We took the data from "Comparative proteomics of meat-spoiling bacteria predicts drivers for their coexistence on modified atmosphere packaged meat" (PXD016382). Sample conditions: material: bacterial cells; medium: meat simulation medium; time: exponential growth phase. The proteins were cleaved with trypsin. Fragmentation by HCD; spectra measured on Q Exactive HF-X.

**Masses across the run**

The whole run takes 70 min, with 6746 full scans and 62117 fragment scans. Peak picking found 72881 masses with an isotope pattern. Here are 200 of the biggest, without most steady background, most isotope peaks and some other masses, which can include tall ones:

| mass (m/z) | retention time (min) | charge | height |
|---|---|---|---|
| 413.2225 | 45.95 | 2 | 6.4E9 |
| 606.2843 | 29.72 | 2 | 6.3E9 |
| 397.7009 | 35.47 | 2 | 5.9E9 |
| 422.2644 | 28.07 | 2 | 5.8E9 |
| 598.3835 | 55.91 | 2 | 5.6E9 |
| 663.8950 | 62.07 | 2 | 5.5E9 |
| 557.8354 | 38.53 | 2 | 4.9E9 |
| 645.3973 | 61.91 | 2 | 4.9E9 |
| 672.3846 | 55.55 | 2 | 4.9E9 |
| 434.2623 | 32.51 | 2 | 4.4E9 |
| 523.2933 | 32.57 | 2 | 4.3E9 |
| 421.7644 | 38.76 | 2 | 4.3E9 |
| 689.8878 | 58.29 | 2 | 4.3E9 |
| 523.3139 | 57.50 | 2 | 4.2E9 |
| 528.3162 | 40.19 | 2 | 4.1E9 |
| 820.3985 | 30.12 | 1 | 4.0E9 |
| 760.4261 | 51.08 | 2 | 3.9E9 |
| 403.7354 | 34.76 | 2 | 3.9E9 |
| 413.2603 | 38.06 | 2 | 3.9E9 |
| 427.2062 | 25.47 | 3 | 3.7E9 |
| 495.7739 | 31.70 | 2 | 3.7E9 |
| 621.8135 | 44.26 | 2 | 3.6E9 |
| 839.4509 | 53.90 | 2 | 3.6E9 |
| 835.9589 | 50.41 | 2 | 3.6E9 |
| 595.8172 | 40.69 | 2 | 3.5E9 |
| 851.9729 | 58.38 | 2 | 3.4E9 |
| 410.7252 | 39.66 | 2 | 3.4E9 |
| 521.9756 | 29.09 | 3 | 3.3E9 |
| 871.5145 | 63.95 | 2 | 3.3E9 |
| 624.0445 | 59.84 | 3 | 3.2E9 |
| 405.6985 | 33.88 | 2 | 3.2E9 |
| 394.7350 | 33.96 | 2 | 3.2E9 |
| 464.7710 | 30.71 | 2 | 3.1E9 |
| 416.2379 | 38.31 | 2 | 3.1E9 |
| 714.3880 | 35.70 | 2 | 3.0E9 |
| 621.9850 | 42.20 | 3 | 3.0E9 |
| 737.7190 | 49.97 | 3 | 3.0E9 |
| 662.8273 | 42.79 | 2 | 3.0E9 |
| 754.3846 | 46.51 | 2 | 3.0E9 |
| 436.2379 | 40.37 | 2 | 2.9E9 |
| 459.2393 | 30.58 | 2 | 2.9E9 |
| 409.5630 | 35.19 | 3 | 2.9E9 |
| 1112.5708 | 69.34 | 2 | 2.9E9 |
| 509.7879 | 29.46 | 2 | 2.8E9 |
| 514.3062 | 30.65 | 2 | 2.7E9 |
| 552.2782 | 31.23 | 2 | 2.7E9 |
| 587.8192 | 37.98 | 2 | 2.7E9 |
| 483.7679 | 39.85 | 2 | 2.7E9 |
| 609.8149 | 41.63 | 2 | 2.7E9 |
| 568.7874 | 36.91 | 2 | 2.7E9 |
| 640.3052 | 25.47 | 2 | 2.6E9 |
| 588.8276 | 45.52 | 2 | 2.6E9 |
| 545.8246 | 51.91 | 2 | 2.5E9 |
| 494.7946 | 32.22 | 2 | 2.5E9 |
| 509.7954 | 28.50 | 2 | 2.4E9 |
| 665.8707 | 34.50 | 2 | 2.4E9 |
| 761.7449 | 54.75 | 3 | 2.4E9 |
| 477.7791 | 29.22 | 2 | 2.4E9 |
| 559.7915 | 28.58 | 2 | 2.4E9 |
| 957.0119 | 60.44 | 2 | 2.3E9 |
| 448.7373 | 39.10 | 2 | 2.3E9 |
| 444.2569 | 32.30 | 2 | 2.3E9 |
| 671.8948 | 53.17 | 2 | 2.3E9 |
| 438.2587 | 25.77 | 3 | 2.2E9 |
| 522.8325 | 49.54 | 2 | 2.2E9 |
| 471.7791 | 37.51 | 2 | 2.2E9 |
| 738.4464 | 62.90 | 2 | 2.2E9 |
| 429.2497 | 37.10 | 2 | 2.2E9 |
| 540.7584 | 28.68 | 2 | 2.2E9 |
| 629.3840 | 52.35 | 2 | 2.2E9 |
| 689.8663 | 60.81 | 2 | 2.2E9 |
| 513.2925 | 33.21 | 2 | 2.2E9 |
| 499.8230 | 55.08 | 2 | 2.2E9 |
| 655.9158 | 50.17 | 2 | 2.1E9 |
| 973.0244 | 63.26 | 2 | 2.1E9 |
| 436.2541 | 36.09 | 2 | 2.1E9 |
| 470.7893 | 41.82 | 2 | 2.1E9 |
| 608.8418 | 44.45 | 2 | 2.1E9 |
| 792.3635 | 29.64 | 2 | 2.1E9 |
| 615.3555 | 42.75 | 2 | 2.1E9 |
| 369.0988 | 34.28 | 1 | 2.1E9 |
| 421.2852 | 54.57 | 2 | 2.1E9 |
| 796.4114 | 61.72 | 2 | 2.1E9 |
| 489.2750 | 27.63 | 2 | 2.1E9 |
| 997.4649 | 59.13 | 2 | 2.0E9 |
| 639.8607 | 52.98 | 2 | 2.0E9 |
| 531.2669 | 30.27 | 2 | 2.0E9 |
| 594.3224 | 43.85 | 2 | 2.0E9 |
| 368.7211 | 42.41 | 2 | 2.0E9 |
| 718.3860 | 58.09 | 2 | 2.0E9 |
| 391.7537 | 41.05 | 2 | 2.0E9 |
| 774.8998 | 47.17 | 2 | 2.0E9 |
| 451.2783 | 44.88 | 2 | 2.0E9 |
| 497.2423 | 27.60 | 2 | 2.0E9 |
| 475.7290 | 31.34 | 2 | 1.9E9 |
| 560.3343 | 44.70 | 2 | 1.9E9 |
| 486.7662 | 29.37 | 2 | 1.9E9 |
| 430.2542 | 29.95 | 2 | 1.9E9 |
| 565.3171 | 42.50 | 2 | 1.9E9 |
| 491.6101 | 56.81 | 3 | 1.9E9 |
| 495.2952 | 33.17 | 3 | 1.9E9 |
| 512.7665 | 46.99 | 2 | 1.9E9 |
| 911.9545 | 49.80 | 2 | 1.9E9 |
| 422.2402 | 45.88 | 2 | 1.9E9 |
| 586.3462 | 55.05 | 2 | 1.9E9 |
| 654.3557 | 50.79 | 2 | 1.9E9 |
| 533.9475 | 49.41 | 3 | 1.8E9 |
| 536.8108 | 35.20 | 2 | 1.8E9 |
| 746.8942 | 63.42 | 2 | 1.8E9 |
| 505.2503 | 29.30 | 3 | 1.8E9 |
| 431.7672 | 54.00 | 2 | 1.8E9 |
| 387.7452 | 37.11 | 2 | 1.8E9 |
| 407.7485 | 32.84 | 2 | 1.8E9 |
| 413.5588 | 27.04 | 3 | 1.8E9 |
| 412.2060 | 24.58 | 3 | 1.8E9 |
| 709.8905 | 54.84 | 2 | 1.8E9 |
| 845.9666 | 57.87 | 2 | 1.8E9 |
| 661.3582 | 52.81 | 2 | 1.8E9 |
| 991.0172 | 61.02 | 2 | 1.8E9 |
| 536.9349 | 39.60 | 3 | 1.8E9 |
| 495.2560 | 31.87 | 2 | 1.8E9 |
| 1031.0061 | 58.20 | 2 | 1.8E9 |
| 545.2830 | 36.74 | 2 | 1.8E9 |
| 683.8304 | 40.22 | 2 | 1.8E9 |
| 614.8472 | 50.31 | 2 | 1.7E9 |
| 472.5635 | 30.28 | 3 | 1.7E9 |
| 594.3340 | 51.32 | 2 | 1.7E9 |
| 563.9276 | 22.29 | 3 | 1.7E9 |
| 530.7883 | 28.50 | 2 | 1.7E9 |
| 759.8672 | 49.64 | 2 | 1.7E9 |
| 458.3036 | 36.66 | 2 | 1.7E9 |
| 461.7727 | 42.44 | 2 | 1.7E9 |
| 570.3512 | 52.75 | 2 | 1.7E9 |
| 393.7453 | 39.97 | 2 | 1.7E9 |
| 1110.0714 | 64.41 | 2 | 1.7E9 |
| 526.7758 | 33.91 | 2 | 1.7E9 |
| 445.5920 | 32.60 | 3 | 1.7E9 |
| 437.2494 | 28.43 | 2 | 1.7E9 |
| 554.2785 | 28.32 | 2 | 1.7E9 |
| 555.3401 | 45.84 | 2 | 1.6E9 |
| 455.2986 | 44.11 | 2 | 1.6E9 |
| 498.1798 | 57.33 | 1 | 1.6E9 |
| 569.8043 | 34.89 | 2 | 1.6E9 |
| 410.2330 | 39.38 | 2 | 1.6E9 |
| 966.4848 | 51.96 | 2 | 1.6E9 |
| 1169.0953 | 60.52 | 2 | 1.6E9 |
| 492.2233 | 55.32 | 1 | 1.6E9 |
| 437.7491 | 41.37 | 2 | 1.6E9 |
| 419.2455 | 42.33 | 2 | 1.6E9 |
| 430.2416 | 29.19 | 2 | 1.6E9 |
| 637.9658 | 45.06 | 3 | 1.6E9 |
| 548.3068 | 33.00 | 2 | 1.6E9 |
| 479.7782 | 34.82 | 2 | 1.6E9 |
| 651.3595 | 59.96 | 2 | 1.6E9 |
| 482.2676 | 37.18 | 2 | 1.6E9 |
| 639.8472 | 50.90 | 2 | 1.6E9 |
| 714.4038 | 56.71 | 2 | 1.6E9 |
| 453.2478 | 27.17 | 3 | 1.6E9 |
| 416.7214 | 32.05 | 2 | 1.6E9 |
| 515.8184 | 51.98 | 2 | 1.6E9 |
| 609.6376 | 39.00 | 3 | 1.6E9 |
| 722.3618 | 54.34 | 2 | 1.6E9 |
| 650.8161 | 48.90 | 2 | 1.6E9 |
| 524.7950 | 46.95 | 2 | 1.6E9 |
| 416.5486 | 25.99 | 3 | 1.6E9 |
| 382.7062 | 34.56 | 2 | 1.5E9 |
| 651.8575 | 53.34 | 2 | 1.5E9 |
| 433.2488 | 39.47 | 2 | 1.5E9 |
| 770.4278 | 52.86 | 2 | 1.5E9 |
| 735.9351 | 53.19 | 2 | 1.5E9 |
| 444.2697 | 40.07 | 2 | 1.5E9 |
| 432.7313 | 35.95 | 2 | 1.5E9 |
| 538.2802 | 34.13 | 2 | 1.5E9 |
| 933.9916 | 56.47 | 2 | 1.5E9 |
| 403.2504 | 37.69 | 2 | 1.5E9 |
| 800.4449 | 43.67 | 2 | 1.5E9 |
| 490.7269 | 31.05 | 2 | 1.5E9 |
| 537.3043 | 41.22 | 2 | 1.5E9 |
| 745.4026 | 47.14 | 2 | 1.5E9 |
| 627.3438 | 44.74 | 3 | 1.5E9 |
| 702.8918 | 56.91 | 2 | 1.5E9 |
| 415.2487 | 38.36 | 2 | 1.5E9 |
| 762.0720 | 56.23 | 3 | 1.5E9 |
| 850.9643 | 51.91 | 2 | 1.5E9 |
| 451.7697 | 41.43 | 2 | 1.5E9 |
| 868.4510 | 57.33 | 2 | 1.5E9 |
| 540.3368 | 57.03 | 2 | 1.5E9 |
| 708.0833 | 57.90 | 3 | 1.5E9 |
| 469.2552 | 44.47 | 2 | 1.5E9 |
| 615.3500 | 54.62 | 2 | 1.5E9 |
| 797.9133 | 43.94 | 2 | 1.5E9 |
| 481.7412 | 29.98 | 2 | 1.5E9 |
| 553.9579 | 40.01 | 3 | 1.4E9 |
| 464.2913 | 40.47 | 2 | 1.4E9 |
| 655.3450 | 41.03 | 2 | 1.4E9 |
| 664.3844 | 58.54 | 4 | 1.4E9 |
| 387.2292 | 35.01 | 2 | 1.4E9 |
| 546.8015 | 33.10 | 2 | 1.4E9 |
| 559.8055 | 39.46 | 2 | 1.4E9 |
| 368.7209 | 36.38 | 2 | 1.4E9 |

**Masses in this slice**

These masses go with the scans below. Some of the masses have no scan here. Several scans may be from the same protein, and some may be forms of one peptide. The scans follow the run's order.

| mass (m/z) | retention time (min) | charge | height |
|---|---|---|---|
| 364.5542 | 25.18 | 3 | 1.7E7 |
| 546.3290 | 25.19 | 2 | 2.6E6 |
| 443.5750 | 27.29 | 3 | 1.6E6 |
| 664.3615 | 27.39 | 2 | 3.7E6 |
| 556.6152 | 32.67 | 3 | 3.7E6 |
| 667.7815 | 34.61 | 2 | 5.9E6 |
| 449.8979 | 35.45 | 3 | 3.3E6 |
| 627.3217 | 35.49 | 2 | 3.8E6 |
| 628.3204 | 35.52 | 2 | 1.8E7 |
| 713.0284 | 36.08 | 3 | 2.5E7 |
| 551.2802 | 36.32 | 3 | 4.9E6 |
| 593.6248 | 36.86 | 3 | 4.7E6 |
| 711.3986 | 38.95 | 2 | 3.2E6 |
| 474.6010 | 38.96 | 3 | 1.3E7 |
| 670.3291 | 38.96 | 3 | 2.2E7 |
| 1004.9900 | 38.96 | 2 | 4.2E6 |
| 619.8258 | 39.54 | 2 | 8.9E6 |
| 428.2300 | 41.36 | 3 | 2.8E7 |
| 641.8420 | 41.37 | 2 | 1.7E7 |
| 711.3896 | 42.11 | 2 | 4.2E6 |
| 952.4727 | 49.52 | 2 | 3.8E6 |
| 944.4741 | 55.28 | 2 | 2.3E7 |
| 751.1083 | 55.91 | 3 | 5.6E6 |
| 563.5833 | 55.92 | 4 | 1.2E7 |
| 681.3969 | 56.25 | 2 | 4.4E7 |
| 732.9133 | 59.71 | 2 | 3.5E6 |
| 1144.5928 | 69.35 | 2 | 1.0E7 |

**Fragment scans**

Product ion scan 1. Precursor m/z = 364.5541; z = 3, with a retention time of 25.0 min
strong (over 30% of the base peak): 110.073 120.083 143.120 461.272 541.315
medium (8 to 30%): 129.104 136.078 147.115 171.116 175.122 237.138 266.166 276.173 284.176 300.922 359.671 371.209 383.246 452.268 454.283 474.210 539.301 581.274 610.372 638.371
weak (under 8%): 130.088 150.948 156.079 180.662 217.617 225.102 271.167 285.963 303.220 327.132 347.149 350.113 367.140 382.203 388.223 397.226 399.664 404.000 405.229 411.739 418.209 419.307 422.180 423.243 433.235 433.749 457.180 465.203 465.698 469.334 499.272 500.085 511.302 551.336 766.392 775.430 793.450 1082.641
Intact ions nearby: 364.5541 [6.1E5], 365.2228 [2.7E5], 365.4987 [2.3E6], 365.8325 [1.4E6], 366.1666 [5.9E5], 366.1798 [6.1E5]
Possible peptides: {"GIVRDPAVHK": "confident, 99%"}
Source protein: TlyA family RNA methyltransferase (CKN69_12610, A0A7Z8G4D0)
Labelled peaks:
- 110.07: immonium H
- 129.10: y1-H2O
- 130.09: y1-NH3
- 143.12: a2
- 147.12: y1
- 171.12: b2
- 237.14: internal VH
- 266.17: y2-H2O
- 276.17: y5++
- 284.18: y2
- 371.21: internal VRD
- 383.25: y3
- 405.23: internal PAVH
- 411.74: y7++
- 452.27: y8-H2O++
- 454.28: y4
- 461.27: y8++
- 541.32: b5
- 551.34: y5
- 610.37: a6
- 638.37: b6

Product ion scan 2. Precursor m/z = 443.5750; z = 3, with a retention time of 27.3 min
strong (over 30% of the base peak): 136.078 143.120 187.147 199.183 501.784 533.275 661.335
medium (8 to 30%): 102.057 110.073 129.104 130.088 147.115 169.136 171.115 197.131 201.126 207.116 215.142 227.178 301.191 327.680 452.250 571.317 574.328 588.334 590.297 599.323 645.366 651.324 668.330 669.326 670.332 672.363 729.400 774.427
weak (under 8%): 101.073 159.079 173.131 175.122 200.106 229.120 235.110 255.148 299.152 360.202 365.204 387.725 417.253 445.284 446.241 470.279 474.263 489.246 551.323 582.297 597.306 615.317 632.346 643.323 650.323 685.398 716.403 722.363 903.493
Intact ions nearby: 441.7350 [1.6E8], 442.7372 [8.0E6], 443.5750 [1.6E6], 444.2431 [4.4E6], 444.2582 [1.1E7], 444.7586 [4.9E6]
Possible peptides: {"KNNLEPVSSSPR isolated at M+1": "probable, 90%"}
Source protein: Cell envelope-related function transcriptional attenuator common domain-containing protein (CKN69_00300, A0A5F0MH90)
Labelled peaks:
- 102.06: immonium E
- 175.12: y1
- 255.15: y2-NH3
- 365.20: y7++
- 446.24: y4
- 470.28: b4
- 533.28: y5
- 582.30: b5-NH3
- 599.32: b5
- 615.32: y6-NH3
- 632.35: y6
- 729.40: y7

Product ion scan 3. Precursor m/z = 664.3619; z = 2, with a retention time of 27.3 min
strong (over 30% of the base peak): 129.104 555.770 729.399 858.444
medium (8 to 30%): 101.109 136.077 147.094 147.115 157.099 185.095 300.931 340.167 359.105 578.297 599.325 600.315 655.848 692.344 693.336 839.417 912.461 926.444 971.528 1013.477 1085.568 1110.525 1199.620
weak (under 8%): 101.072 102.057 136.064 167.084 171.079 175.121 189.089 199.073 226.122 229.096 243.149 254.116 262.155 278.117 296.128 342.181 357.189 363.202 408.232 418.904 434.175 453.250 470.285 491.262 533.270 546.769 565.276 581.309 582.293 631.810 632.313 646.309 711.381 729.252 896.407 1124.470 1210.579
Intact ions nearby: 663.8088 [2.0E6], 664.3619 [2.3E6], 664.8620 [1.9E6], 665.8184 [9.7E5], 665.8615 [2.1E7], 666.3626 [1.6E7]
Possible peptides: {"KNNLEPVSSSPR": "confident, 99%"}
Source protein: Cell envelope-related function transcriptional attenuator common domain-containing protein (CKN69_00300, A0A5F0MH90)
Labelled peaks:
- 101.11: a1
- 102.06: immonium E
- 157.10: internal SP-CO
- 167.08: internal SP-H2O
- 175.12: y1
- 185.10: internal SP
- 226.12: b2-NH3
- 229.10: internal NN
- 243.15: b2
- 340.17: b3-NH3
- 342.18: y3-NH3
- 357.19: b3
- 453.25: b4-NH3
- 470.29: b4
- 533.27: y5
- 581.31: b5-H2O
- 582.29: b5-NH3
- 599.33: b5
- 600.32: y11++
- 655.85: p-NH3++
- 711.38: y7-H2O
- 729.40: y7
- 858.44: y8
- 971.53: y9
- 1085.57: y10
- 1199.62: y11
Likely interfering peptide: ESPSSFNSQTSR [z=2] - y2 262.16, y3 363.20, y4 491.26, y5 578.30, y6 692.34, y7 839.42, y8 926.44, y9 1013.48

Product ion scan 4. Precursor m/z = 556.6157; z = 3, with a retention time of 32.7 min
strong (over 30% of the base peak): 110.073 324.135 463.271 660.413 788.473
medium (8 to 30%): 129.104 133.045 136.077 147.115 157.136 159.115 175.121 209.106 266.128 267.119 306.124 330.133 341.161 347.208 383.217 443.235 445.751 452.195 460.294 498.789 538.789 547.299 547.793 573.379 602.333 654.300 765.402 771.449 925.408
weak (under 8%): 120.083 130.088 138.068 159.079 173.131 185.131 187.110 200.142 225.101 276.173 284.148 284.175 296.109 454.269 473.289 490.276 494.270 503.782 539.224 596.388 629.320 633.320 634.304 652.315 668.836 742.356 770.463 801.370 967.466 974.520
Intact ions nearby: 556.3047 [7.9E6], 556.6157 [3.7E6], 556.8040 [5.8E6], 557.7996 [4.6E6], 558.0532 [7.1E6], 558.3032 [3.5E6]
Possible peptides: {"AIM(ox)AGQIYNEKEER": "probable, 90%"}
Source protein: TlyA family RNA methyltransferase (CKN69_12610, A0A7Z8G4D0)
Labelled peaks:
- 136.08: immonium Y
- 157.14: a2
- 175.12: y1
- 185.13: b2
- 633.32: y10++
- 668.84: y11++
- 742.36: y12++
- 967.47: y7
Likely interfering peptide: DAHQSLLATR [z=2] - y2 276.17, b3 324.14, y3 347.21, b4 452.20, y4 460.29, y5 573.38, b6 652.32, y6 660.41, b7 765.40, y7 788.47

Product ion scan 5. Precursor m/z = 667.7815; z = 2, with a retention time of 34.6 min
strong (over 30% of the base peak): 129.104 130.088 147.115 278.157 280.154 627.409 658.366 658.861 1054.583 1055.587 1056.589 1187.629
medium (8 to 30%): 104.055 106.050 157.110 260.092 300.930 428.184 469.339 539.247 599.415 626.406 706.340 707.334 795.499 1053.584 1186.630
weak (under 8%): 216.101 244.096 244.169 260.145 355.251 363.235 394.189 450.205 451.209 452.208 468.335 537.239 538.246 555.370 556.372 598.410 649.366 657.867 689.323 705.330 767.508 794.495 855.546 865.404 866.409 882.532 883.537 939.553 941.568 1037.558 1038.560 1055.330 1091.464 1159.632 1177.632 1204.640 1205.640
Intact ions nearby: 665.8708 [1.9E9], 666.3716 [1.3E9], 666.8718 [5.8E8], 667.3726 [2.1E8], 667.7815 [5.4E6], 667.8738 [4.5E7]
Possible peptides: {"NETDSSDYEFK": "possible, 60%"}
Source protein: Cell envelope-related function transcriptional attenuator common domain-containing protein (CKN69_00300, A0A5F0MH90), if the peptide is right
Labelled peaks:
- 130.09: y1-NH3
- 147.12: y1
- 216.10: a2
- 244.10: b2
- 1091.46: y9

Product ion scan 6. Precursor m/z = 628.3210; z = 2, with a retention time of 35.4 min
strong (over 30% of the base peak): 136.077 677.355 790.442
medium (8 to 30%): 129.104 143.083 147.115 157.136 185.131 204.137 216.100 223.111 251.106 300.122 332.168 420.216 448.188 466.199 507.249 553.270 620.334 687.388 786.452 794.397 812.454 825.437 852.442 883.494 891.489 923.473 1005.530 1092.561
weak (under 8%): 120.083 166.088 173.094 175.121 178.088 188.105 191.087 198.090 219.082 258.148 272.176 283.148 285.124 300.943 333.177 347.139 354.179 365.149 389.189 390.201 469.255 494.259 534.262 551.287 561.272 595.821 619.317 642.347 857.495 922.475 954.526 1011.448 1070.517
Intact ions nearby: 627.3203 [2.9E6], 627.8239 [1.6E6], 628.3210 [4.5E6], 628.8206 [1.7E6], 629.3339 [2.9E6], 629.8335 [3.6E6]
Possible peptides: {"AIM(ox)AGQIYNEK isolated at M+2": "likely, 70%"}
Source protein: TlyA family RNA methyltransferase (CKN69_12610, A0A7Z8G4D0), if the peptide is right
Labelled peaks:
- 129.10: y1-H2O
- 136.08: immonium Y
- 147.12: y1
- 157.14: a2
- 185.13: b2
- 258.15: y2-H2O
- 332.17: b3
- 389.19: internal IM(ox)AG
- 390.20: y3
- 553.27: y4
- 922.48: y8
- 923.47: y8 13C

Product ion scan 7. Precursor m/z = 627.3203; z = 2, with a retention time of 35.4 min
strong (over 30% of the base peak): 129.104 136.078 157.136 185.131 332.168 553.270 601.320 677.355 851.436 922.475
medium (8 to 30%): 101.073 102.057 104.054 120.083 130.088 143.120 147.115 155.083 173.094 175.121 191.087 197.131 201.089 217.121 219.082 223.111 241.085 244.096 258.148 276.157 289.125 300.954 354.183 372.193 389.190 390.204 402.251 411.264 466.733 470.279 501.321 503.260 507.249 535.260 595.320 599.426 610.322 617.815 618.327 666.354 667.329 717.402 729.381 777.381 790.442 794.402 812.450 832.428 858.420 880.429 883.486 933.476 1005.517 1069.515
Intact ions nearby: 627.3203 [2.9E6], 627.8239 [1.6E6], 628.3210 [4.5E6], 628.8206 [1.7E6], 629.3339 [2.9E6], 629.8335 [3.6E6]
Compared with scan 4, the neutral mass is about 414.20 Da lighter. Shared peaks include that scan's b2. Shifted by that mass, divided by the ion's charge: scan 4's y7 to 553.27 (y4 here), y12++ to 535.26 (y9++ here).
Possible peptides: {"AIM(ox)AGQIYNEK": "confident, 99%"}
Source protein: TlyA family RNA methyltransferase (CKN69_12610, A0A7Z8G4D0)
Labelled peaks:
- 101.07: immonium Q
- 102.06: immonium E
- 104.05: immonium M
- 129.10: y1-H2O
- 130.09: y1-NH3
- 136.08: immonium Y
- 147.12: y1
- 157.14: a2
- 185.13: b2
- 191.09: internal M(ox)A-CO
- 219.08: internal M(ox)A
- 244.10: internal NE
- 258.15: y2-H2O
- 276.16: y2
- 332.17: b3
- 372.19: y3-H2O
- 389.19: internal IM(ox)AG
- 390.20: y3
- 503.26: y9-CH4SO++
- 535.26: y9++
- 553.27: y4
- 595.32: p-CH4SO++
- 666.35: y5
- 777.38: y6-NH3
- 851.44: y7
- 922.48: y8
- 1005.52: y9-CH4SO
- 1069.52: y9
Likely interfering peptide: RLEAMQESTDSEVQVR [z=3] - y1 175.12, y3 402.25, b4 470.28, y4 501.32, b5 601.32, y6 717.40, b6 729.38, y7 832.43, b7 858.42, y8 933.48

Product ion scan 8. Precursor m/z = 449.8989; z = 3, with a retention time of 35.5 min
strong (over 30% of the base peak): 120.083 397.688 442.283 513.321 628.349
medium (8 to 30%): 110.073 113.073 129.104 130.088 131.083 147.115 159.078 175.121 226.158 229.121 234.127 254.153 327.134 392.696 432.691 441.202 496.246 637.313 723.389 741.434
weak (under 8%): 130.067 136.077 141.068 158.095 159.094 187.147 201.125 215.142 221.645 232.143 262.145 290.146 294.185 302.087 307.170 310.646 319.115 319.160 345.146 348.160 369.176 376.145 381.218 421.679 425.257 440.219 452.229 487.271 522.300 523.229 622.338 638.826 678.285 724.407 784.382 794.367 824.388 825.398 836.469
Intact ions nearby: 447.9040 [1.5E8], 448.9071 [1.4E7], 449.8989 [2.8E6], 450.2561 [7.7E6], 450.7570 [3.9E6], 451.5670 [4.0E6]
Possible peptides: {"ASTDHLTGLYNR": "confident, 99%"}
Source protein: GGDEF domain-containing protein (CKN69_04780, A0A2R8A4D2)
Labelled peaks:
- 110.07: immonium H
- 131.08: a2
- 136.08: immonium Y
- 141.07: b2-H2O
- 158.10: y1-NH3
- 159.08: b2
- 175.12: y1
- 452.23: y3
- 487.27: y8++
- 622.34: y5
- 638.83: y11++
- 723.39: y6
- 836.47: y7
Likely interfering peptide: GTIDAPIGR [z=2] - y2 232.14, y4 442.28, y5 513.32, y6 628.35, y7 741.43

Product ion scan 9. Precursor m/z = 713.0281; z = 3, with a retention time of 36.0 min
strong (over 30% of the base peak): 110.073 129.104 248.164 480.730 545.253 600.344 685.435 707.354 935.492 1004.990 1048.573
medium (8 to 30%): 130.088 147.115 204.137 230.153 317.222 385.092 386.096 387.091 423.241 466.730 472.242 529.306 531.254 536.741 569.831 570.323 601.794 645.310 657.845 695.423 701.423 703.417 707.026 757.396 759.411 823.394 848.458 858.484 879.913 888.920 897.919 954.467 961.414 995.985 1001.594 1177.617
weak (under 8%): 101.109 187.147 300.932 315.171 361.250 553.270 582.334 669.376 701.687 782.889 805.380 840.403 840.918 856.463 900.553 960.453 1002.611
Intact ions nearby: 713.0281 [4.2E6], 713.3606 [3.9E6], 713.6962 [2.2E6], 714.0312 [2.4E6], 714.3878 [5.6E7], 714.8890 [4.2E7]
Possible peptides: {"KTIDDSYHELSGTNNTITK": "confident, 99%"}
Source protein: Cell envelope-related function transcriptional attenuator common domain-containing protein (CKN69_00300, A0A5F0MH90)
Labelled peaks:
- 101.11: a1
- 110.07: immonium H
- 129.10: y1-H2O
- 130.09: y1-NH3
- 147.12: y1
- 230.15: b2
- 248.16: y2
- 361.25: y3
- 480.73: b8++
- 536.74: b9-NH3++
- 545.25: b9++
- 601.79: b10++
- 645.31: b11++
- 657.85: y12++
- 707.03: p-H2O+++
- 707.35: p-NH3+++
- 782.89: y14++
- 805.38: b7-H2O
- 823.39: b7
- 840.40: y15++
- 848.46: y8
- 879.91: b16-H2O++
- 888.92: b16++
- 897.92: y16++
- 935.49: y9
- 954.47: y17++
- 960.45: b8
- 995.99: b18++
- 1004.99: y18++
- 1048.57: y10
- 1177.62: y11

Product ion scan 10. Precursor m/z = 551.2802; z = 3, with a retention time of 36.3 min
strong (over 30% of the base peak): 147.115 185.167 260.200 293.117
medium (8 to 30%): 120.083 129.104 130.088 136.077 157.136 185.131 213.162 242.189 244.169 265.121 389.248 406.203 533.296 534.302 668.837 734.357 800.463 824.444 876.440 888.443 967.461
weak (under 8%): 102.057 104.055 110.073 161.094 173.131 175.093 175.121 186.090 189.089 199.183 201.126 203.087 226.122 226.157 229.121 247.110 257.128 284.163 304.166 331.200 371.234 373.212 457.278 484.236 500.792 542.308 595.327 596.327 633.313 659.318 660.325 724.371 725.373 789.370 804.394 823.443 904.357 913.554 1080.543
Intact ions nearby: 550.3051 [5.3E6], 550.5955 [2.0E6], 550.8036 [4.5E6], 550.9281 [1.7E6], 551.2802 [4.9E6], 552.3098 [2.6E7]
Against scan 4, the neutral mass is about 16.01 Da lighter. Recurring here: scan 4's b2, y1, y7, y10++ and y11++. Moved by the same mass, divided by the ion's charge: scan 4's y12++ to 734.36.
Possible peptides: {"AIMAGQIYNEKEER": "probable, 90%"}
Source protein: TlyA family RNA methyltransferase (CKN69_12610, A0A7Z8G4D0)
Labelled peaks:
- 102.06: immonium E
- 104.06: immonium M
- 136.08: immonium Y
- 157.14: a2
- 175.12: y1
- 185.13: b2
- 304.17: y2
- 484.24: y7++
- 633.31: y10++
- 660.33: y11-NH3++
- 668.84: y11++
- 734.36: y12++
- 804.39: y6
- 967.46: y7
- 1080.54: y8

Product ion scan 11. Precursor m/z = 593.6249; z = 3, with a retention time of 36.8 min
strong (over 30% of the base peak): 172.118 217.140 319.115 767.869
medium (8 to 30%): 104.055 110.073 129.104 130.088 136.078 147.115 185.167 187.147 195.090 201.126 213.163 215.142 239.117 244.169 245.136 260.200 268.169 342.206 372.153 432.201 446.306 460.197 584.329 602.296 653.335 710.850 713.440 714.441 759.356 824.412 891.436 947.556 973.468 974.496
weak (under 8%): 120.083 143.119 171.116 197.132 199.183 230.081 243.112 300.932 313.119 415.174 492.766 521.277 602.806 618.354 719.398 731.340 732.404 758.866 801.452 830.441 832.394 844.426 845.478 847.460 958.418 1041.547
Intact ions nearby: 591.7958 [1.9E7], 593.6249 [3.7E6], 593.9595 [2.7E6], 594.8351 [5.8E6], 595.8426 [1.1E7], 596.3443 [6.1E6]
Possible peptides: {"MINDTYGHQTGDSVLK": "confident, 99%"}
Source protein: GGDEF domain-containing protein (CKN69_04780, A0A2R8A4D2)
Labelled peaks:
- 104.06: immonium M
- 110.07: immonium H
- 129.10: y1-H2O
- 130.09: y1-NH3
- 136.08: immonium Y
- 147.12: y1
- 195.09: internal GH
- 215.14: y4-NH3++
- 217.14: a2
- 230.08: internal ND
- 245.14: b2
- 260.20: y2
- 446.31: y4
- 492.77: y9++
- 521.28: y10++
- 602.81: y11++
- 618.35: y6
- 653.34: y12++
- 710.85: y13++
- 719.40: y7
- 758.87: y14-H2O++
- 759.36: y14-NH3++
- 767.87: y14++
- 824.41: y15++
- 830.44: y8-NH3
- 847.46: y8
- 1041.55: y10
Likely interfering peptide: IVEIEPSENR [z=2] - b2 213.16, b3 342.21, y5 602.30, y6 731.34, y7 844.43, y8 973.47

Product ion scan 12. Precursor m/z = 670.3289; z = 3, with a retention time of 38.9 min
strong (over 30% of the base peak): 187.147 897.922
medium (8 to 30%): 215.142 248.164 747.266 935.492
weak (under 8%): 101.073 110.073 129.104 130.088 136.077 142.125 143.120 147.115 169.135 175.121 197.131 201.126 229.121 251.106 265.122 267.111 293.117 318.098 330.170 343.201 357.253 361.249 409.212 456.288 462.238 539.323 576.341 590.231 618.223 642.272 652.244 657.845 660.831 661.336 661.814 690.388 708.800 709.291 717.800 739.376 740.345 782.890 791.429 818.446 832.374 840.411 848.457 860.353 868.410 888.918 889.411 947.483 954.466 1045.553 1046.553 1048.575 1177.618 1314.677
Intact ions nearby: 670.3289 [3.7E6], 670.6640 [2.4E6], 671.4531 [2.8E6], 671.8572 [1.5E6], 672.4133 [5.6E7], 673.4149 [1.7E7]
Against scan 9, this peptide measures about 128.10 Da lighter. The peaks in common include that scan's y9, y10, y11, y12++, y14++, y15++, y16++ and y17++.
Possible peptides: {"TIDDSYHELSGTNNTITK": "confident, 99%"}
Source protein: Cell envelope-related function transcriptional attenuator common domain-containing protein (CKN69_00300, A0A5F0MH90)
Labelled peaks:
- 110.07: immonium H
- 129.10: y1-H2O
- 130.09: y1-NH3
- 136.08: immonium Y
- 147.12: y1
- 187.15: a2
- 197.13: b2-H2O
- 201.13: internal LS
- 215.14: b2
- 229.12: internal ID
- 248.16: y2
- 251.11: internal SY
- 267.11: internal HE
- 318.10: internal DDS
- 330.17: b3
- 361.25: y3
- 576.34: y5
- 657.85: y12++
- 690.39: y6
- 739.38: y13++
- 782.89: y14++
- 791.43: y7
- 840.41: y15++
- 848.46: y8
- 888.92: y16-H2O++
- 889.41: y16-NH3++
- 897.92: y16++
- 935.49: y9
- 954.47: y17++
- 1048.58: y10
- 1177.62: y11
- 1314.68: y12

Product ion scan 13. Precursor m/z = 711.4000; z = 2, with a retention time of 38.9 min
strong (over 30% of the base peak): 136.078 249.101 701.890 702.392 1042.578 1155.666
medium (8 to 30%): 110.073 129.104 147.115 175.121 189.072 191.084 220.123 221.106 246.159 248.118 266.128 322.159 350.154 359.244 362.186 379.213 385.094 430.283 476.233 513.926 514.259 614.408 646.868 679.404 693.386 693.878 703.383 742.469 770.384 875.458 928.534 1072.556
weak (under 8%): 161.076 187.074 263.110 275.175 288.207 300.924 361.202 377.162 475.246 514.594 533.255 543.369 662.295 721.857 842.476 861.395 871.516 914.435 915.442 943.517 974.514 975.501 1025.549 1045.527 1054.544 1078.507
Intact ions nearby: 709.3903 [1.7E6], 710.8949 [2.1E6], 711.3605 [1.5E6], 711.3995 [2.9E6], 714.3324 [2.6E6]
Possible peptides: {"QHLNGEQALALAR isolated at M+1": "confident, 99%"}
Source protein: Cell envelope-related function transcriptional attenuator common domain-containing protein (CKN69_00300, A0A5F0MH90)
Labelled peaks:
- 110.07: immonium H
- 175.12: y1
- 187.07: internal GE
- 246.16: y2
- 248.12: b2-H2O
- 249.10: b2-NH3
- 266.13: b2
- 359.24: y3
- 361.20: b3-H2O
- 362.19: b3-NH3
- 379.21: b3
- 430.28: y4
- 475.25: b4-H2O
- 476.23: b4-NH3
- 533.26: b5-NH3
- 543.37: y5
- 614.41: y6
- 646.87: y12++
- 662.30: b6-NH3
- 701.89: p-H2O++
- 702.39: p-H2O++ 13C
- 742.47: y7
- 861.40: b8-NH3
- 871.52: y8
- 928.53: y9
- 1025.55: y10-NH3
- 1042.58: y10
- 1045.53: b10-NH3
- 1155.67: y11

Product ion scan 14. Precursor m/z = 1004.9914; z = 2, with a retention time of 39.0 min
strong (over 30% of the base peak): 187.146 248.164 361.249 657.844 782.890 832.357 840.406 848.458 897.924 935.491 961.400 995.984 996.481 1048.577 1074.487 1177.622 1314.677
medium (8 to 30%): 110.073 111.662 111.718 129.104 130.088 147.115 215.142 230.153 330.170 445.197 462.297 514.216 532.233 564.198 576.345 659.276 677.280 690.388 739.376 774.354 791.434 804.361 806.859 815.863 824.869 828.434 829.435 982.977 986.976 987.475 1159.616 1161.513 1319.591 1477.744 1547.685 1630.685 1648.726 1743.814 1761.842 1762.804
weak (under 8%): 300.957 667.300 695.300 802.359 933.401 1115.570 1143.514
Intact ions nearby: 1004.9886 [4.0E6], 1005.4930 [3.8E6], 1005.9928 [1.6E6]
The same neutral mass as scan 12, at another charge and at about the same time. Shared peaks include that scan's y10, y11, y12, y12++, y13++, y14++, y15++ and y16++.
Possible peptides: {"TIDDSYHELSGTNNTITK": "confident, 99%"}
Source protein: Cell envelope-related function transcriptional attenuator common domain-containing protein (CKN69_00300, A0A5F0MH90)
Labelled peaks:
- 110.07: immonium H
- 129.10: y1-H2O
- 130.09: y1-NH3
- 147.12: y1
- 187.15: a2
- 215.14: b2
- 230.15: y2-H2O
- 248.16: y2
- 330.17: b3
- 361.25: y3
- 445.20: b4
- 462.30: y4
- 514.22: b5-H2O
- 532.23: b5
- 576.35: y5
- 657.84: y12++
- 667.30: a6
- 677.28: b6-H2O
- 690.39: y6
- 695.30: b6
- 739.38: y13++
- 782.89: y14++
- 791.43: y7
- 804.36: a7
- 815.86: b15-H2O++
- 824.87: b15++
- 832.36: b7
- 840.41: y15++
- 848.46: y8
- 897.92: y16++
- 933.40: a8
- 935.49: y9
- 961.40: b8
- 995.98: p-H2O++
- 996.48: p-NH3++
- 1048.58: y10
- 1074.49: b9
- 1143.51: b10-H2O
- 1159.62: y11-H2O
- 1161.51: b10
- 1177.62: y11
- 1314.68: y12
- 1319.59: b12
- 1477.74: y13
- 1547.69: b14
- 1648.73: b15
- 1743.81: b16-H2O

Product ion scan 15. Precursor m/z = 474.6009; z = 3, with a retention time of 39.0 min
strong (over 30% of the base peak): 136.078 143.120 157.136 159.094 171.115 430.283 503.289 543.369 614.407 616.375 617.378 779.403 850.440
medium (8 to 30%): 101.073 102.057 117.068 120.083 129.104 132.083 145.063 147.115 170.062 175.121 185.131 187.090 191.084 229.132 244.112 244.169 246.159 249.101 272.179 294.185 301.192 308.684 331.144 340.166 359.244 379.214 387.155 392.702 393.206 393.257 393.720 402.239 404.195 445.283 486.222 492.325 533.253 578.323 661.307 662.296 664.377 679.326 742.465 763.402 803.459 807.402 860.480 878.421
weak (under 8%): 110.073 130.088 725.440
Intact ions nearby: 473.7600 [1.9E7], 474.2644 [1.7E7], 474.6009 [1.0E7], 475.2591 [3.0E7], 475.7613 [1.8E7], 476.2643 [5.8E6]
Possible peptides: {"QHLNGEQALALAR isolated at M+1": "confident, 99%"}
Source protein: Cell envelope-related function transcriptional attenuator common domain-containing protein (CKN69_00300, A0A5F0MH90)
Labelled peaks:
- 101.07: a1
- 102.06: immonium E
- 110.07: immonium H
- 175.12: y1
- 229.13: y2-NH3
- 246.16: y2
- 249.10: b2-NH3
- 340.17: b6++
- 359.24: y3
- 379.21: b3
- 404.20: b7++
- 430.28: y4
- 533.25: b5-NH3
- 543.37: y5
- 614.41: y6
- 661.31: b6-H2O
- 662.30: b6-NH3
- 679.33: b6
- 725.44: y7-NH3
- 742.47: y7
- 878.42: b8

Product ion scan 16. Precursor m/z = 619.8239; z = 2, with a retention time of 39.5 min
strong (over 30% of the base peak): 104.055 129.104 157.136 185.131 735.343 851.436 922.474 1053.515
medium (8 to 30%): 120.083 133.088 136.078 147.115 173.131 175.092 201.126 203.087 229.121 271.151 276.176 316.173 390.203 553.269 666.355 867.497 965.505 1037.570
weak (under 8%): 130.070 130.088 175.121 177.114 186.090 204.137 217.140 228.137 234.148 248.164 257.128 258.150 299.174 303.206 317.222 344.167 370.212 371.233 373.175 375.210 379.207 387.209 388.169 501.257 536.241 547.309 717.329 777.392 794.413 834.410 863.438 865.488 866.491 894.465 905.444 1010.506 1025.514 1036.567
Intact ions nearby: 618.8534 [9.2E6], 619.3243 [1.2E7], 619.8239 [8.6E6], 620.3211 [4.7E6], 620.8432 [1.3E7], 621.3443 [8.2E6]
Possible peptides: {"AIMAGQIYNEK isolated at M+1": "confident, 99%"}
Source protein: TlyA family RNA methyltransferase (CKN69_12610, A0A7Z8G4D0)
Labelled peaks:
- 104.06: immonium M
- 129.10: y1-H2O
- 130.09: y1-NH3
- 136.08: immonium Y
- 147.12: y1
- 157.14: a2
- 175.09: internal MA-CO
- 185.13: b2
- 186.09: internal GQ
- 203.09: internal MA
- 257.13: internal AGQ
- 258.15: y2-H2O
- 299.17: internal GQI
- 316.17: b3
- 370.21: internal AGQI
- 373.18: y3-NH3
- 387.21: b4
- 388.17: internal MAGQ
- 390.20: y3
- 536.24: y4-NH3
- 553.27: y4
- 666.36: y5
- 777.39: y6-NH3
- 794.41: y6
- 834.41: y7-NH3
- 851.44: y7
- 905.44: y8-NH3
- 922.47: y8
- 1053.52: y9

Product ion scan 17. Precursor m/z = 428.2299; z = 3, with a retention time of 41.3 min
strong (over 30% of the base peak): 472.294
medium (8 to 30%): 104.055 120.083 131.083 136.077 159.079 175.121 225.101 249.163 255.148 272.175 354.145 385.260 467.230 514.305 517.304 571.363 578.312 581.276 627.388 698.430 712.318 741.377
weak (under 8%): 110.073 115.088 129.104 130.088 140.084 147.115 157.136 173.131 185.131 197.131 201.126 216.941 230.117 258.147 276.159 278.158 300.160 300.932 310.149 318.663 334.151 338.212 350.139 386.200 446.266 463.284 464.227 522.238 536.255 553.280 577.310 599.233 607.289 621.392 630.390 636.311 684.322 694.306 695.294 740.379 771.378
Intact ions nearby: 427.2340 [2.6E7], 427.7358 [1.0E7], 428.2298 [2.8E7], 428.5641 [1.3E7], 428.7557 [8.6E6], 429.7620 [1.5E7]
Possible peptides: {"SHEINMVSIPR": "confident, 99%"}
Source protein: Cell envelope-related function transcriptional attenuator common domain-containing protein (CKN69_00300, A0A5F0MH90)
Labelled peaks:
- 104.06: immonium M
- 110.07: immonium H
- 173.13: internal SI-CO
- 175.12: y1
- 201.13: internal SI
- 225.10: b2
- 255.15: y2-NH3
- 272.18: y2
- 354.15: b3
- 385.26: y3
- 467.23: b4
- 472.29: y4
- 553.28: a5
- 571.36: y5
- 581.28: b5
- 684.32: a6
- 694.31: b6-H2O
- 695.29: b6-NH3
- 712.32: b6
Likely interfering peptide: SAALELPR [z=2] - b2 159.08, b3 230.12, y4 514.31, y5 627.39, y6 698.43

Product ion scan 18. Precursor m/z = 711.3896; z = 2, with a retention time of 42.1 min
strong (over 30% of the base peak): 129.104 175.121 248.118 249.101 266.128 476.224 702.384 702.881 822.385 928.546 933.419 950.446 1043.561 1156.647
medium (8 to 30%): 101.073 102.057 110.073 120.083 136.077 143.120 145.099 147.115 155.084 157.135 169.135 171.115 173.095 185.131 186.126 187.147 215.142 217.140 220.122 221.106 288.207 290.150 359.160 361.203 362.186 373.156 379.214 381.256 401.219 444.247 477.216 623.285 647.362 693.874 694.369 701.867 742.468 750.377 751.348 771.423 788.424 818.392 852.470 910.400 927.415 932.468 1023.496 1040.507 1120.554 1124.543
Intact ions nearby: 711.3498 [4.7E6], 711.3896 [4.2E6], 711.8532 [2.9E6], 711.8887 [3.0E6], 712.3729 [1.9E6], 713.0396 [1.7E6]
Possible peptides: {"QHLN(deam)GEQALALAR": "probable, 85%"}
Source protein: Cell envelope-related function transcriptional attenuator common domain-containing protein (CKN69_00300, A0A5F0MH90)
Labelled peaks:
- 101.07: a1
- 102.06: immonium E
- 110.07: immonium H
- 175.12: y1
- 248.12: b2-H2O
- 249.10: b2-NH3
- 266.13: b2
- 361.20: b3-H2O
- 362.19: b3-NH3
- 379.21: b3
- 477.22: b4-NH3
- 647.36: y12++
- 702.38: p-H2O++
- 702.88: p-NH3++
- 742.47: y7
- 1043.56: y10
- 1156.65: y11

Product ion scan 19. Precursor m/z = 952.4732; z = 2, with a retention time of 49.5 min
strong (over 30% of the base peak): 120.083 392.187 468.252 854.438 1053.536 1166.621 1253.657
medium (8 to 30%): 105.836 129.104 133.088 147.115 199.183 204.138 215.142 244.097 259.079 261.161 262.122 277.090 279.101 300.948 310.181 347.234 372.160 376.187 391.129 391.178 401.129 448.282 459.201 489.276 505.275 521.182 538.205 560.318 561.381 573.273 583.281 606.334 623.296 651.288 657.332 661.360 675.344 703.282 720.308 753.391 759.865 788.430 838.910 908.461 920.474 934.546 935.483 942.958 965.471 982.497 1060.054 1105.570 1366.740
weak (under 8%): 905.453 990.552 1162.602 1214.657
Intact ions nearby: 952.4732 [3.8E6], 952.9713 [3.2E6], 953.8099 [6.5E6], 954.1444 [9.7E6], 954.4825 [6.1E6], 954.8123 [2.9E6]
Possible peptides: {"FNEM(ox)LSIAQTGIDGTYK": "confident, 99%"}
Source protein: Cell envelope-related function transcriptional attenuator common domain-containing protein (CKN69_00300, A0A5F0MH90)
Labelled peaks:
- 120.08: immonium F
- 129.10: y1-H2O
- 147.12: y1
- 244.10: internal NE
- 259.08: internal EM(ox)-H2O
- 262.12: b2
- 277.09: internal EM(ox)
- 310.18: y2
- 468.25: y4
- 521.18: b4-NH3
- 538.21: b4
- 583.28: y5
- 623.30: a5
- 651.29: b5
- 720.31: b6-H2O
- 753.39: y7
- 854.44: y8
- 920.47: p-CH4SO++
- 965.47: y9-NH3
- 982.50: y9
- 1053.54: y10
- 1166.62: y11
- 1253.66: y12
- 1366.74: y13

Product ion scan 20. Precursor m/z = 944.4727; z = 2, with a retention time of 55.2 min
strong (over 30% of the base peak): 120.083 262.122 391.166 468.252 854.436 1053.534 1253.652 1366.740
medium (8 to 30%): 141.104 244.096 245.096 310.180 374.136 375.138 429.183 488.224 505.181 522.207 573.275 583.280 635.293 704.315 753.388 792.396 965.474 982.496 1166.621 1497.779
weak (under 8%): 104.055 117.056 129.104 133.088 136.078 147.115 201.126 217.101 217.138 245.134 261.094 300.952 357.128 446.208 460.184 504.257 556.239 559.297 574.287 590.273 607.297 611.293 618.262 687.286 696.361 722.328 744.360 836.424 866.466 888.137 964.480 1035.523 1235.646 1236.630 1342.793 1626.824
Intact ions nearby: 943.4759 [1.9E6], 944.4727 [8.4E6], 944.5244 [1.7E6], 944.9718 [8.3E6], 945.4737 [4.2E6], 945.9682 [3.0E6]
Compared with scan 19, the neutral mass is about 16.00 Da lighter. The peaks in common include scan 19's y5, y7, y8, y9, y10, y11, y12 and y13. Shifted by that mass: scan 19's b4 to 522.21, b5 to 635.29.
Possible peptides: {"FNEMLSIAQTGIDGTYK": "confident, 99%"}
Source protein: Cell envelope-related function transcriptional attenuator common domain-containing protein (CKN69_00300, A0A5F0MH90)
Labelled peaks:
- 104.06: immonium M
- 120.08: immonium F
- 129.10: y1-H2O
- 136.08: immonium Y
- 147.12: y1
- 201.13: internal LS
- 217.14: internal ML-CO
- 244.10: internal NE
- 245.10: b2-NH3
- 245.13: internal ML
- 261.09: internal EM
- 262.12: b2
- 310.18: y2
- 357.13: internal NEM-H2O
- 374.14: b3-NH3
- 375.14: internal NEM
- 391.17: b3
- 468.25: y4
- 488.22: internal NEML
- 505.18: b4-NH3
- 522.21: b4
- 583.28: y5
- 607.30: a5
- 618.26: b5-NH3
- 635.29: b5
- 696.36: y6
- 704.32: b6-H2O
- 722.33: b6
- 753.39: y7
- 836.42: y8-H2O
- 854.44: y8
- 964.48: y9-H2O
- 965.47: y9-NH3
- 982.50: y9
- 1035.52: y10-H2O
- 1053.53: y10
- 1166.62: y11
- 1235.65: y12-H2O
- 1236.63: y12-NH3
- 1253.65: y12
- 1366.74: y13
- 1497.78: y14
- 1626.82: y15

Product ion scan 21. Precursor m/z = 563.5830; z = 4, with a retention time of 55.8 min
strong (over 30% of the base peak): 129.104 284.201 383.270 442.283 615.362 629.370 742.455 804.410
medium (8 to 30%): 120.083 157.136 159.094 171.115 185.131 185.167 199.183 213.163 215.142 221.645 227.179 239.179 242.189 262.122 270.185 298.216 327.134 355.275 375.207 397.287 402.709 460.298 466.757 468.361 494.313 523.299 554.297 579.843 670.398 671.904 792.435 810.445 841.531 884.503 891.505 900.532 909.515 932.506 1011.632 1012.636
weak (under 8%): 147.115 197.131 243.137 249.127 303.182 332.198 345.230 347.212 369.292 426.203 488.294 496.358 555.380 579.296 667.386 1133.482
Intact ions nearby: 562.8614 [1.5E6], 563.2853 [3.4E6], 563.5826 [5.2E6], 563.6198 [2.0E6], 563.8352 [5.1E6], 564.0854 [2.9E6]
Possible peptides: {"EILKPGGDVLALIKPQFEAGR": "confident, 99%"}
Source protein: TlyA family RNA methyltransferase (CKN69_12610, A0A7Z8G4D0)
Labelled peaks:
- 120.08: immonium F
- 215.14: a2
- 243.14: b2
- 284.20: internal VLA
- 298.22: internal LAL
- 303.18: y3
- 327.13: internal PGGD
- 355.28: internal ILK
- 397.29: internal VLAL
- 402.71: y7++
- 426.20: internal PGGDV
- 466.76: y8++
- 523.30: y9++
- 579.30: y5
- 579.84: y10++
- 615.36: y11++
- 670.40: y19+++
- 671.90: y12++
- 792.44: b8-H2O
- 804.41: y7
- 810.45: b8
- 884.50: y17++
- 891.51: b9-H2O
- 909.52: b9
- 932.51: y8

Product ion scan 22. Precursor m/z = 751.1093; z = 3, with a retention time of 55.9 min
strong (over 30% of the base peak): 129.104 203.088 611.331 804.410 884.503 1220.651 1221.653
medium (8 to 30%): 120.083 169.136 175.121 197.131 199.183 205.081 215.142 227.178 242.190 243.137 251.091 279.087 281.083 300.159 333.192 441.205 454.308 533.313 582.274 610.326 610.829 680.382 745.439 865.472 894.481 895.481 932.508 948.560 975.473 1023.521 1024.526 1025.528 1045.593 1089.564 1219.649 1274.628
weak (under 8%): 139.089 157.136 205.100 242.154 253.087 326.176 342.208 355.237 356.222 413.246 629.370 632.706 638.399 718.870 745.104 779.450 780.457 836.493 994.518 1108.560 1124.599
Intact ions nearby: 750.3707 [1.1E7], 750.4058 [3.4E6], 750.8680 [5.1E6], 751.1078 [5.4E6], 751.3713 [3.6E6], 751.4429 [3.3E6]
The same neutral mass as scan 21, in a different charge state and at about the same time. Recurring here: scan 21's b2, y7, y8 and y17++.
Possible peptides: {"EILKPGGDVLALIKPQFEAGR": "probable, 90%"}
Source protein: TlyA family RNA methyltransferase (CKN69_12610, A0A7Z8G4D0)
Labelled peaks:
- 120.08: immonium F
- 175.12: y1
- 215.14: a2
- 243.14: b2
- 356.22: b3
- 632.71: y18+++
- 638.40: b6
- 745.10: p-H2O+++
- 745.44: p-NH3+++
- 804.41: y7
- 884.50: y17++
- 932.51: y8
- 948.56: y18++
- 1045.59: y9

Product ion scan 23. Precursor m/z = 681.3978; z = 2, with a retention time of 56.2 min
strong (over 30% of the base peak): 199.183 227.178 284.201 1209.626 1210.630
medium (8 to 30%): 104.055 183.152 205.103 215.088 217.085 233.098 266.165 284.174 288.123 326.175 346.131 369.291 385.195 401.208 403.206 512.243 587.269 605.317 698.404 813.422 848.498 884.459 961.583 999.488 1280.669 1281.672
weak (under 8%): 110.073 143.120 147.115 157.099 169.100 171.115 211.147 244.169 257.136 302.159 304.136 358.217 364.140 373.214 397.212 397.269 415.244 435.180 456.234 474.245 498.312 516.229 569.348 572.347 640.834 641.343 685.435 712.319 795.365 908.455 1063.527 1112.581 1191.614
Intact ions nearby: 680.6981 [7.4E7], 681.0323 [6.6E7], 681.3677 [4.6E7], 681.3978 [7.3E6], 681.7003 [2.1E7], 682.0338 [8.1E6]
Possible peptides: {"TDALIYLTINPK": "probable, 90%"}
Source protein: Cell envelope-related function transcriptional attenuator common domain-containing protein (CKN69_00300, A0A5F0MH90)
Labelled peaks:
- 147.12: y1
- 217.09: b2
- 244.17: y2
- 288.12: b3
- 358.22: y3
- 373.21: a4
- 401.21: b4
- 572.35: y5
- 685.44: y6
- 848.50: y7
- 961.58: y8
Likely interfering peptide: IIGLMTMAPIDADEATIHK [z=3] - b2 227.18, y2 284.17, b3 284.20, y4 498.31, y5 569.35, y7 813.42, y8 884.46, y9 999.49, y11 1209.63, y12 1280.67

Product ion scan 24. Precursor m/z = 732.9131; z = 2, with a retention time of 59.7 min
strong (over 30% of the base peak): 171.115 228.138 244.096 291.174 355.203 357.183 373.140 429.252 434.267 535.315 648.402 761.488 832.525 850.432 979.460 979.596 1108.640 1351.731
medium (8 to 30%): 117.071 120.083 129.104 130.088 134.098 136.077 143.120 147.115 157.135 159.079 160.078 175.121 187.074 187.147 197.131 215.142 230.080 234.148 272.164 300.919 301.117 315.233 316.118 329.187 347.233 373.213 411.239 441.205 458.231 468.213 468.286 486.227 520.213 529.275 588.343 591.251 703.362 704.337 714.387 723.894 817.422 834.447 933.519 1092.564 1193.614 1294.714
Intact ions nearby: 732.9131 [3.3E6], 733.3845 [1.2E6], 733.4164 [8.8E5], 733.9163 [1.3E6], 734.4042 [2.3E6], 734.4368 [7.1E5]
Possible peptides: {"IGGEEFAILTSLSK": "confident, 99%"}
Source protein: GGDEF domain-containing protein (CKN69_04780, A0A2R8A4D2)
Labelled peaks:
- 120.08: immonium F
- 129.10: y1-H2O
- 130.09: y1-NH3
- 143.12: a2
- 147.12: y1
- 171.12: b2
- 187.07: internal GE
- 187.15: internal LT-CO
- 197.13: internal LT-H2O
- 215.14: internal LT
- 228.14: b3
- 234.15: y2
- 244.10: internal GGE
- 316.12: internal GEE
- 329.19: a4
- 347.23: y3
- 357.18: b4
- 373.14: internal GGEE
- 434.27: y4
- 458.23: a5
- 468.21: b5-H2O
- 486.23: b5
- 535.32: y5
- 648.40: y6
- 704.34: b7
- 761.49: y7
- 817.42: b8
- 832.53: y8
- 979.60: y9
- 1108.64: y10
- 1294.71: y12
- 1351.73: y13
Likely interfering peptide: TGLTIEFDGGIWR [z=2] - b2 159.08, y1 175.12, b3 272.16, b4 373.21, y6 703.36, y7 850.43, y9 1092.56, y10 1193.61

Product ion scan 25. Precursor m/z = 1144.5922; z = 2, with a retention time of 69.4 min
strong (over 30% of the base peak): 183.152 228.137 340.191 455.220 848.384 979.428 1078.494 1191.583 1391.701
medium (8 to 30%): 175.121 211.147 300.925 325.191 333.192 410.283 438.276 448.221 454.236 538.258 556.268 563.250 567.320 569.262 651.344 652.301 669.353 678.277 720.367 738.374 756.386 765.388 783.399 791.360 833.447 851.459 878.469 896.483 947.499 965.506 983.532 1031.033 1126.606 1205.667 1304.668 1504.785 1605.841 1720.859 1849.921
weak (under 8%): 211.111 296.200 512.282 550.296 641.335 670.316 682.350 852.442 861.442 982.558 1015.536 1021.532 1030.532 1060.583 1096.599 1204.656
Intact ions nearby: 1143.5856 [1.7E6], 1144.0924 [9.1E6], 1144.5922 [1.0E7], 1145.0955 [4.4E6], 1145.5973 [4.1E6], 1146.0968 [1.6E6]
Possible peptides: {"INPIEDTISILVMGIDDDSAR isolated at M+1": "confident, 99%"}
Source protein: Cell envelope-related function transcriptional attenuator common domain-containing protein (CKN69_00300, A0A5F0MH90)
Labelled peaks:
- 175.12: y1
- 183.15: internal PI-CO
- 211.11: b2-NH3
- 211.15: internal PI
- 228.14: b2
- 325.19: b3
- 333.19: y3
- 340.19: internal PIE
- 410.28: a4
- 438.28: b4
- 448.22: y4
- 454.24: internal NPIE
- 455.22: internal PIED
- 550.30: b5-NH3
- 556.27: internal PIEDT
- 563.25: y5
- 567.32: b5
- 669.35: internal PIEDTI
- 678.28: y6
- 682.35: b6
- 765.39: b7-H2O
- 783.40: b7
- 791.36: y7
- 848.38: y8
- 878.47: b8-H2O
- 896.48: b8
- 965.51: b9-H2O
- 979.43: y9
- 1030.53: y19++
- 1031.03: y19++ 13C
- 1078.49: y10
- 1096.60: b10
- 1191.58: y11
- 1304.67: y12
- 1391.70: y13
- 1504.79: y14
- 1605.84: y15
- 1720.86: y16
- 1849.92: y17

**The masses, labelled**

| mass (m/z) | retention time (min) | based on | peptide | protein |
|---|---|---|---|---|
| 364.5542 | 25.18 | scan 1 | GIVRDPAVHK | TlyA family RNA methyltransferase (A0A7Z8G4D0) |
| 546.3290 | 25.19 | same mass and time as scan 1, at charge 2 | GIVRDPAVHK | TlyA family RNA methyltransferase (A0A7Z8G4D0) |
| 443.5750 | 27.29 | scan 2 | KNNLEPVSSSPR isolated at M+1 | Cell envelope-related function transcriptional attenuator common domain-containing protein (A0A5F0MH90) |
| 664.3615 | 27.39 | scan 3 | KNNLEPVSSSPR | Cell envelope-related function transcriptional attenuator common domain-containing protein (A0A5F0MH90) |
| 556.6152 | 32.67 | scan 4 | AIM(ox)AGQIYNEKEER | TlyA family RNA methyltransferase (A0A7Z8G4D0) |
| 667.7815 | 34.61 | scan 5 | NETDSSDYEFK (uncertain) | Cell envelope-related function transcriptional attenuator common domain-containing protein (A0A5F0MH90), if the peptide is right |
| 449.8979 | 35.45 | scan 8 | ASTDHLTGLYNR | GGDEF domain-containing protein (A0A2R8A4D2) |
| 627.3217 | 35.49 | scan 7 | AIM(ox)AGQIYNEK | TlyA family RNA methyltransferase (A0A7Z8G4D0) |
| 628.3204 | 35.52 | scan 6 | AIM(ox)AGQIYNEK isolated at M+2 (uncertain) | TlyA family RNA methyltransferase (A0A7Z8G4D0), if the peptide is right |
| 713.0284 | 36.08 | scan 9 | KTIDDSYHELSGTNNTITK | Cell envelope-related function transcriptional attenuator common domain-containing protein (A0A5F0MH90) |
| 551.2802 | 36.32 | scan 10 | AIMAGQIYNEKEER | TlyA family RNA methyltransferase (A0A7Z8G4D0) |
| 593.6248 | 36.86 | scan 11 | MINDTYGHQTGDSVLK | GGDEF domain-containing protein (A0A2R8A4D2) |
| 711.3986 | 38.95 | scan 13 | QHLNGEQALALAR isolated at M+1 | Cell envelope-related function transcriptional attenuator common domain-containing protein (A0A5F0MH90) |
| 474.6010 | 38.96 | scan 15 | QHLNGEQALALAR isolated at M+1 | Cell envelope-related function transcriptional attenuator common domain-containing protein (A0A5F0MH90) |
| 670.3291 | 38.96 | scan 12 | TIDDSYHELSGTNNTITK | Cell envelope-related function transcriptional attenuator common domain-containing protein (A0A5F0MH90) |
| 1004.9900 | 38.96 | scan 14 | TIDDSYHELSGTNNTITK | Cell envelope-related function transcriptional attenuator common domain-containing protein (A0A5F0MH90) |
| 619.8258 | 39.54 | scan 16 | AIMAGQIYNEK isolated at M+1 | TlyA family RNA methyltransferase (A0A7Z8G4D0) |
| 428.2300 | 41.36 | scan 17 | SHEINMVSIPR | Cell envelope-related function transcriptional attenuator common domain-containing protein (A0A5F0MH90) |
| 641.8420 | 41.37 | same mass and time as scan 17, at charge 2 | SHEINMVSIPR | Cell envelope-related function transcriptional attenuator common domain-containing protein (A0A5F0MH90) |
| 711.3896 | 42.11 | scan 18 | QHLN(deam)GEQALALAR | Cell envelope-related function transcriptional attenuator common domain-containing protein (A0A5F0MH90) |
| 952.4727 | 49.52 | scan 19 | FNEM(ox)LSIAQTGIDGTYK | Cell envelope-related function transcriptional attenuator common domain-containing protein (A0A5F0MH90) |
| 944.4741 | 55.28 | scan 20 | FNEMLSIAQTGIDGTYK | Cell envelope-related function transcriptional attenuator common domain-containing protein (A0A5F0MH90) |
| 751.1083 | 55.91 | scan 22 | EILKPGGDVLALIKPQFEAGR | TlyA family RNA methyltransferase (A0A7Z8G4D0) |
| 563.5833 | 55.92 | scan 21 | EILKPGGDVLALIKPQFEAGR | TlyA family RNA methyltransferase (A0A7Z8G4D0) |
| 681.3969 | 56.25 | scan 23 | TDALIYLTINPK | Cell envelope-related function transcriptional attenuator common domain-containing protein (A0A5F0MH90) |
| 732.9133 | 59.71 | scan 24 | IGGEEFAILTSLSK | GGDEF domain-containing protein (A0A2R8A4D2) |
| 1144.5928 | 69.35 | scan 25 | INPIEDTISILVMGIDDDSAR isolated at M+1 | Cell envelope-related function transcriptional attenuator common domain-containing protein (A0A5F0MH90) |

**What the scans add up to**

- Scans 1, 4, 7, 10, 16, 21 and 22: 4 peptides of TlyA family RNA methyltransferase (CKN69_12610, A0A7Z8G4D0). These scans cover residues 25-38, 169-189 and 196-205 of its 272 residues. Scan 6 may belong here too.
- Scans 2, 3, 9, 12, 13, 14, 15, 17, 18, 19, 20, 23 and 25: 8 peptides of Cell envelope-related function transcriptional attenuator common domain-containing protein (CKN69_00300, A0A5F0MH90). These scans cover residues 5-16, 53-71, 78-98, 105-127, 215-227 and 278-294 of its 370 residues. Scan 5 may belong here too.
- Scans 8, 11 and 24: 3 peptides of GGDEF domain-containing protein (CKN69_04780, A0A2R8A4D2). These scans cover residues 215-226, 259-274 and 294-307 of its 381 residues.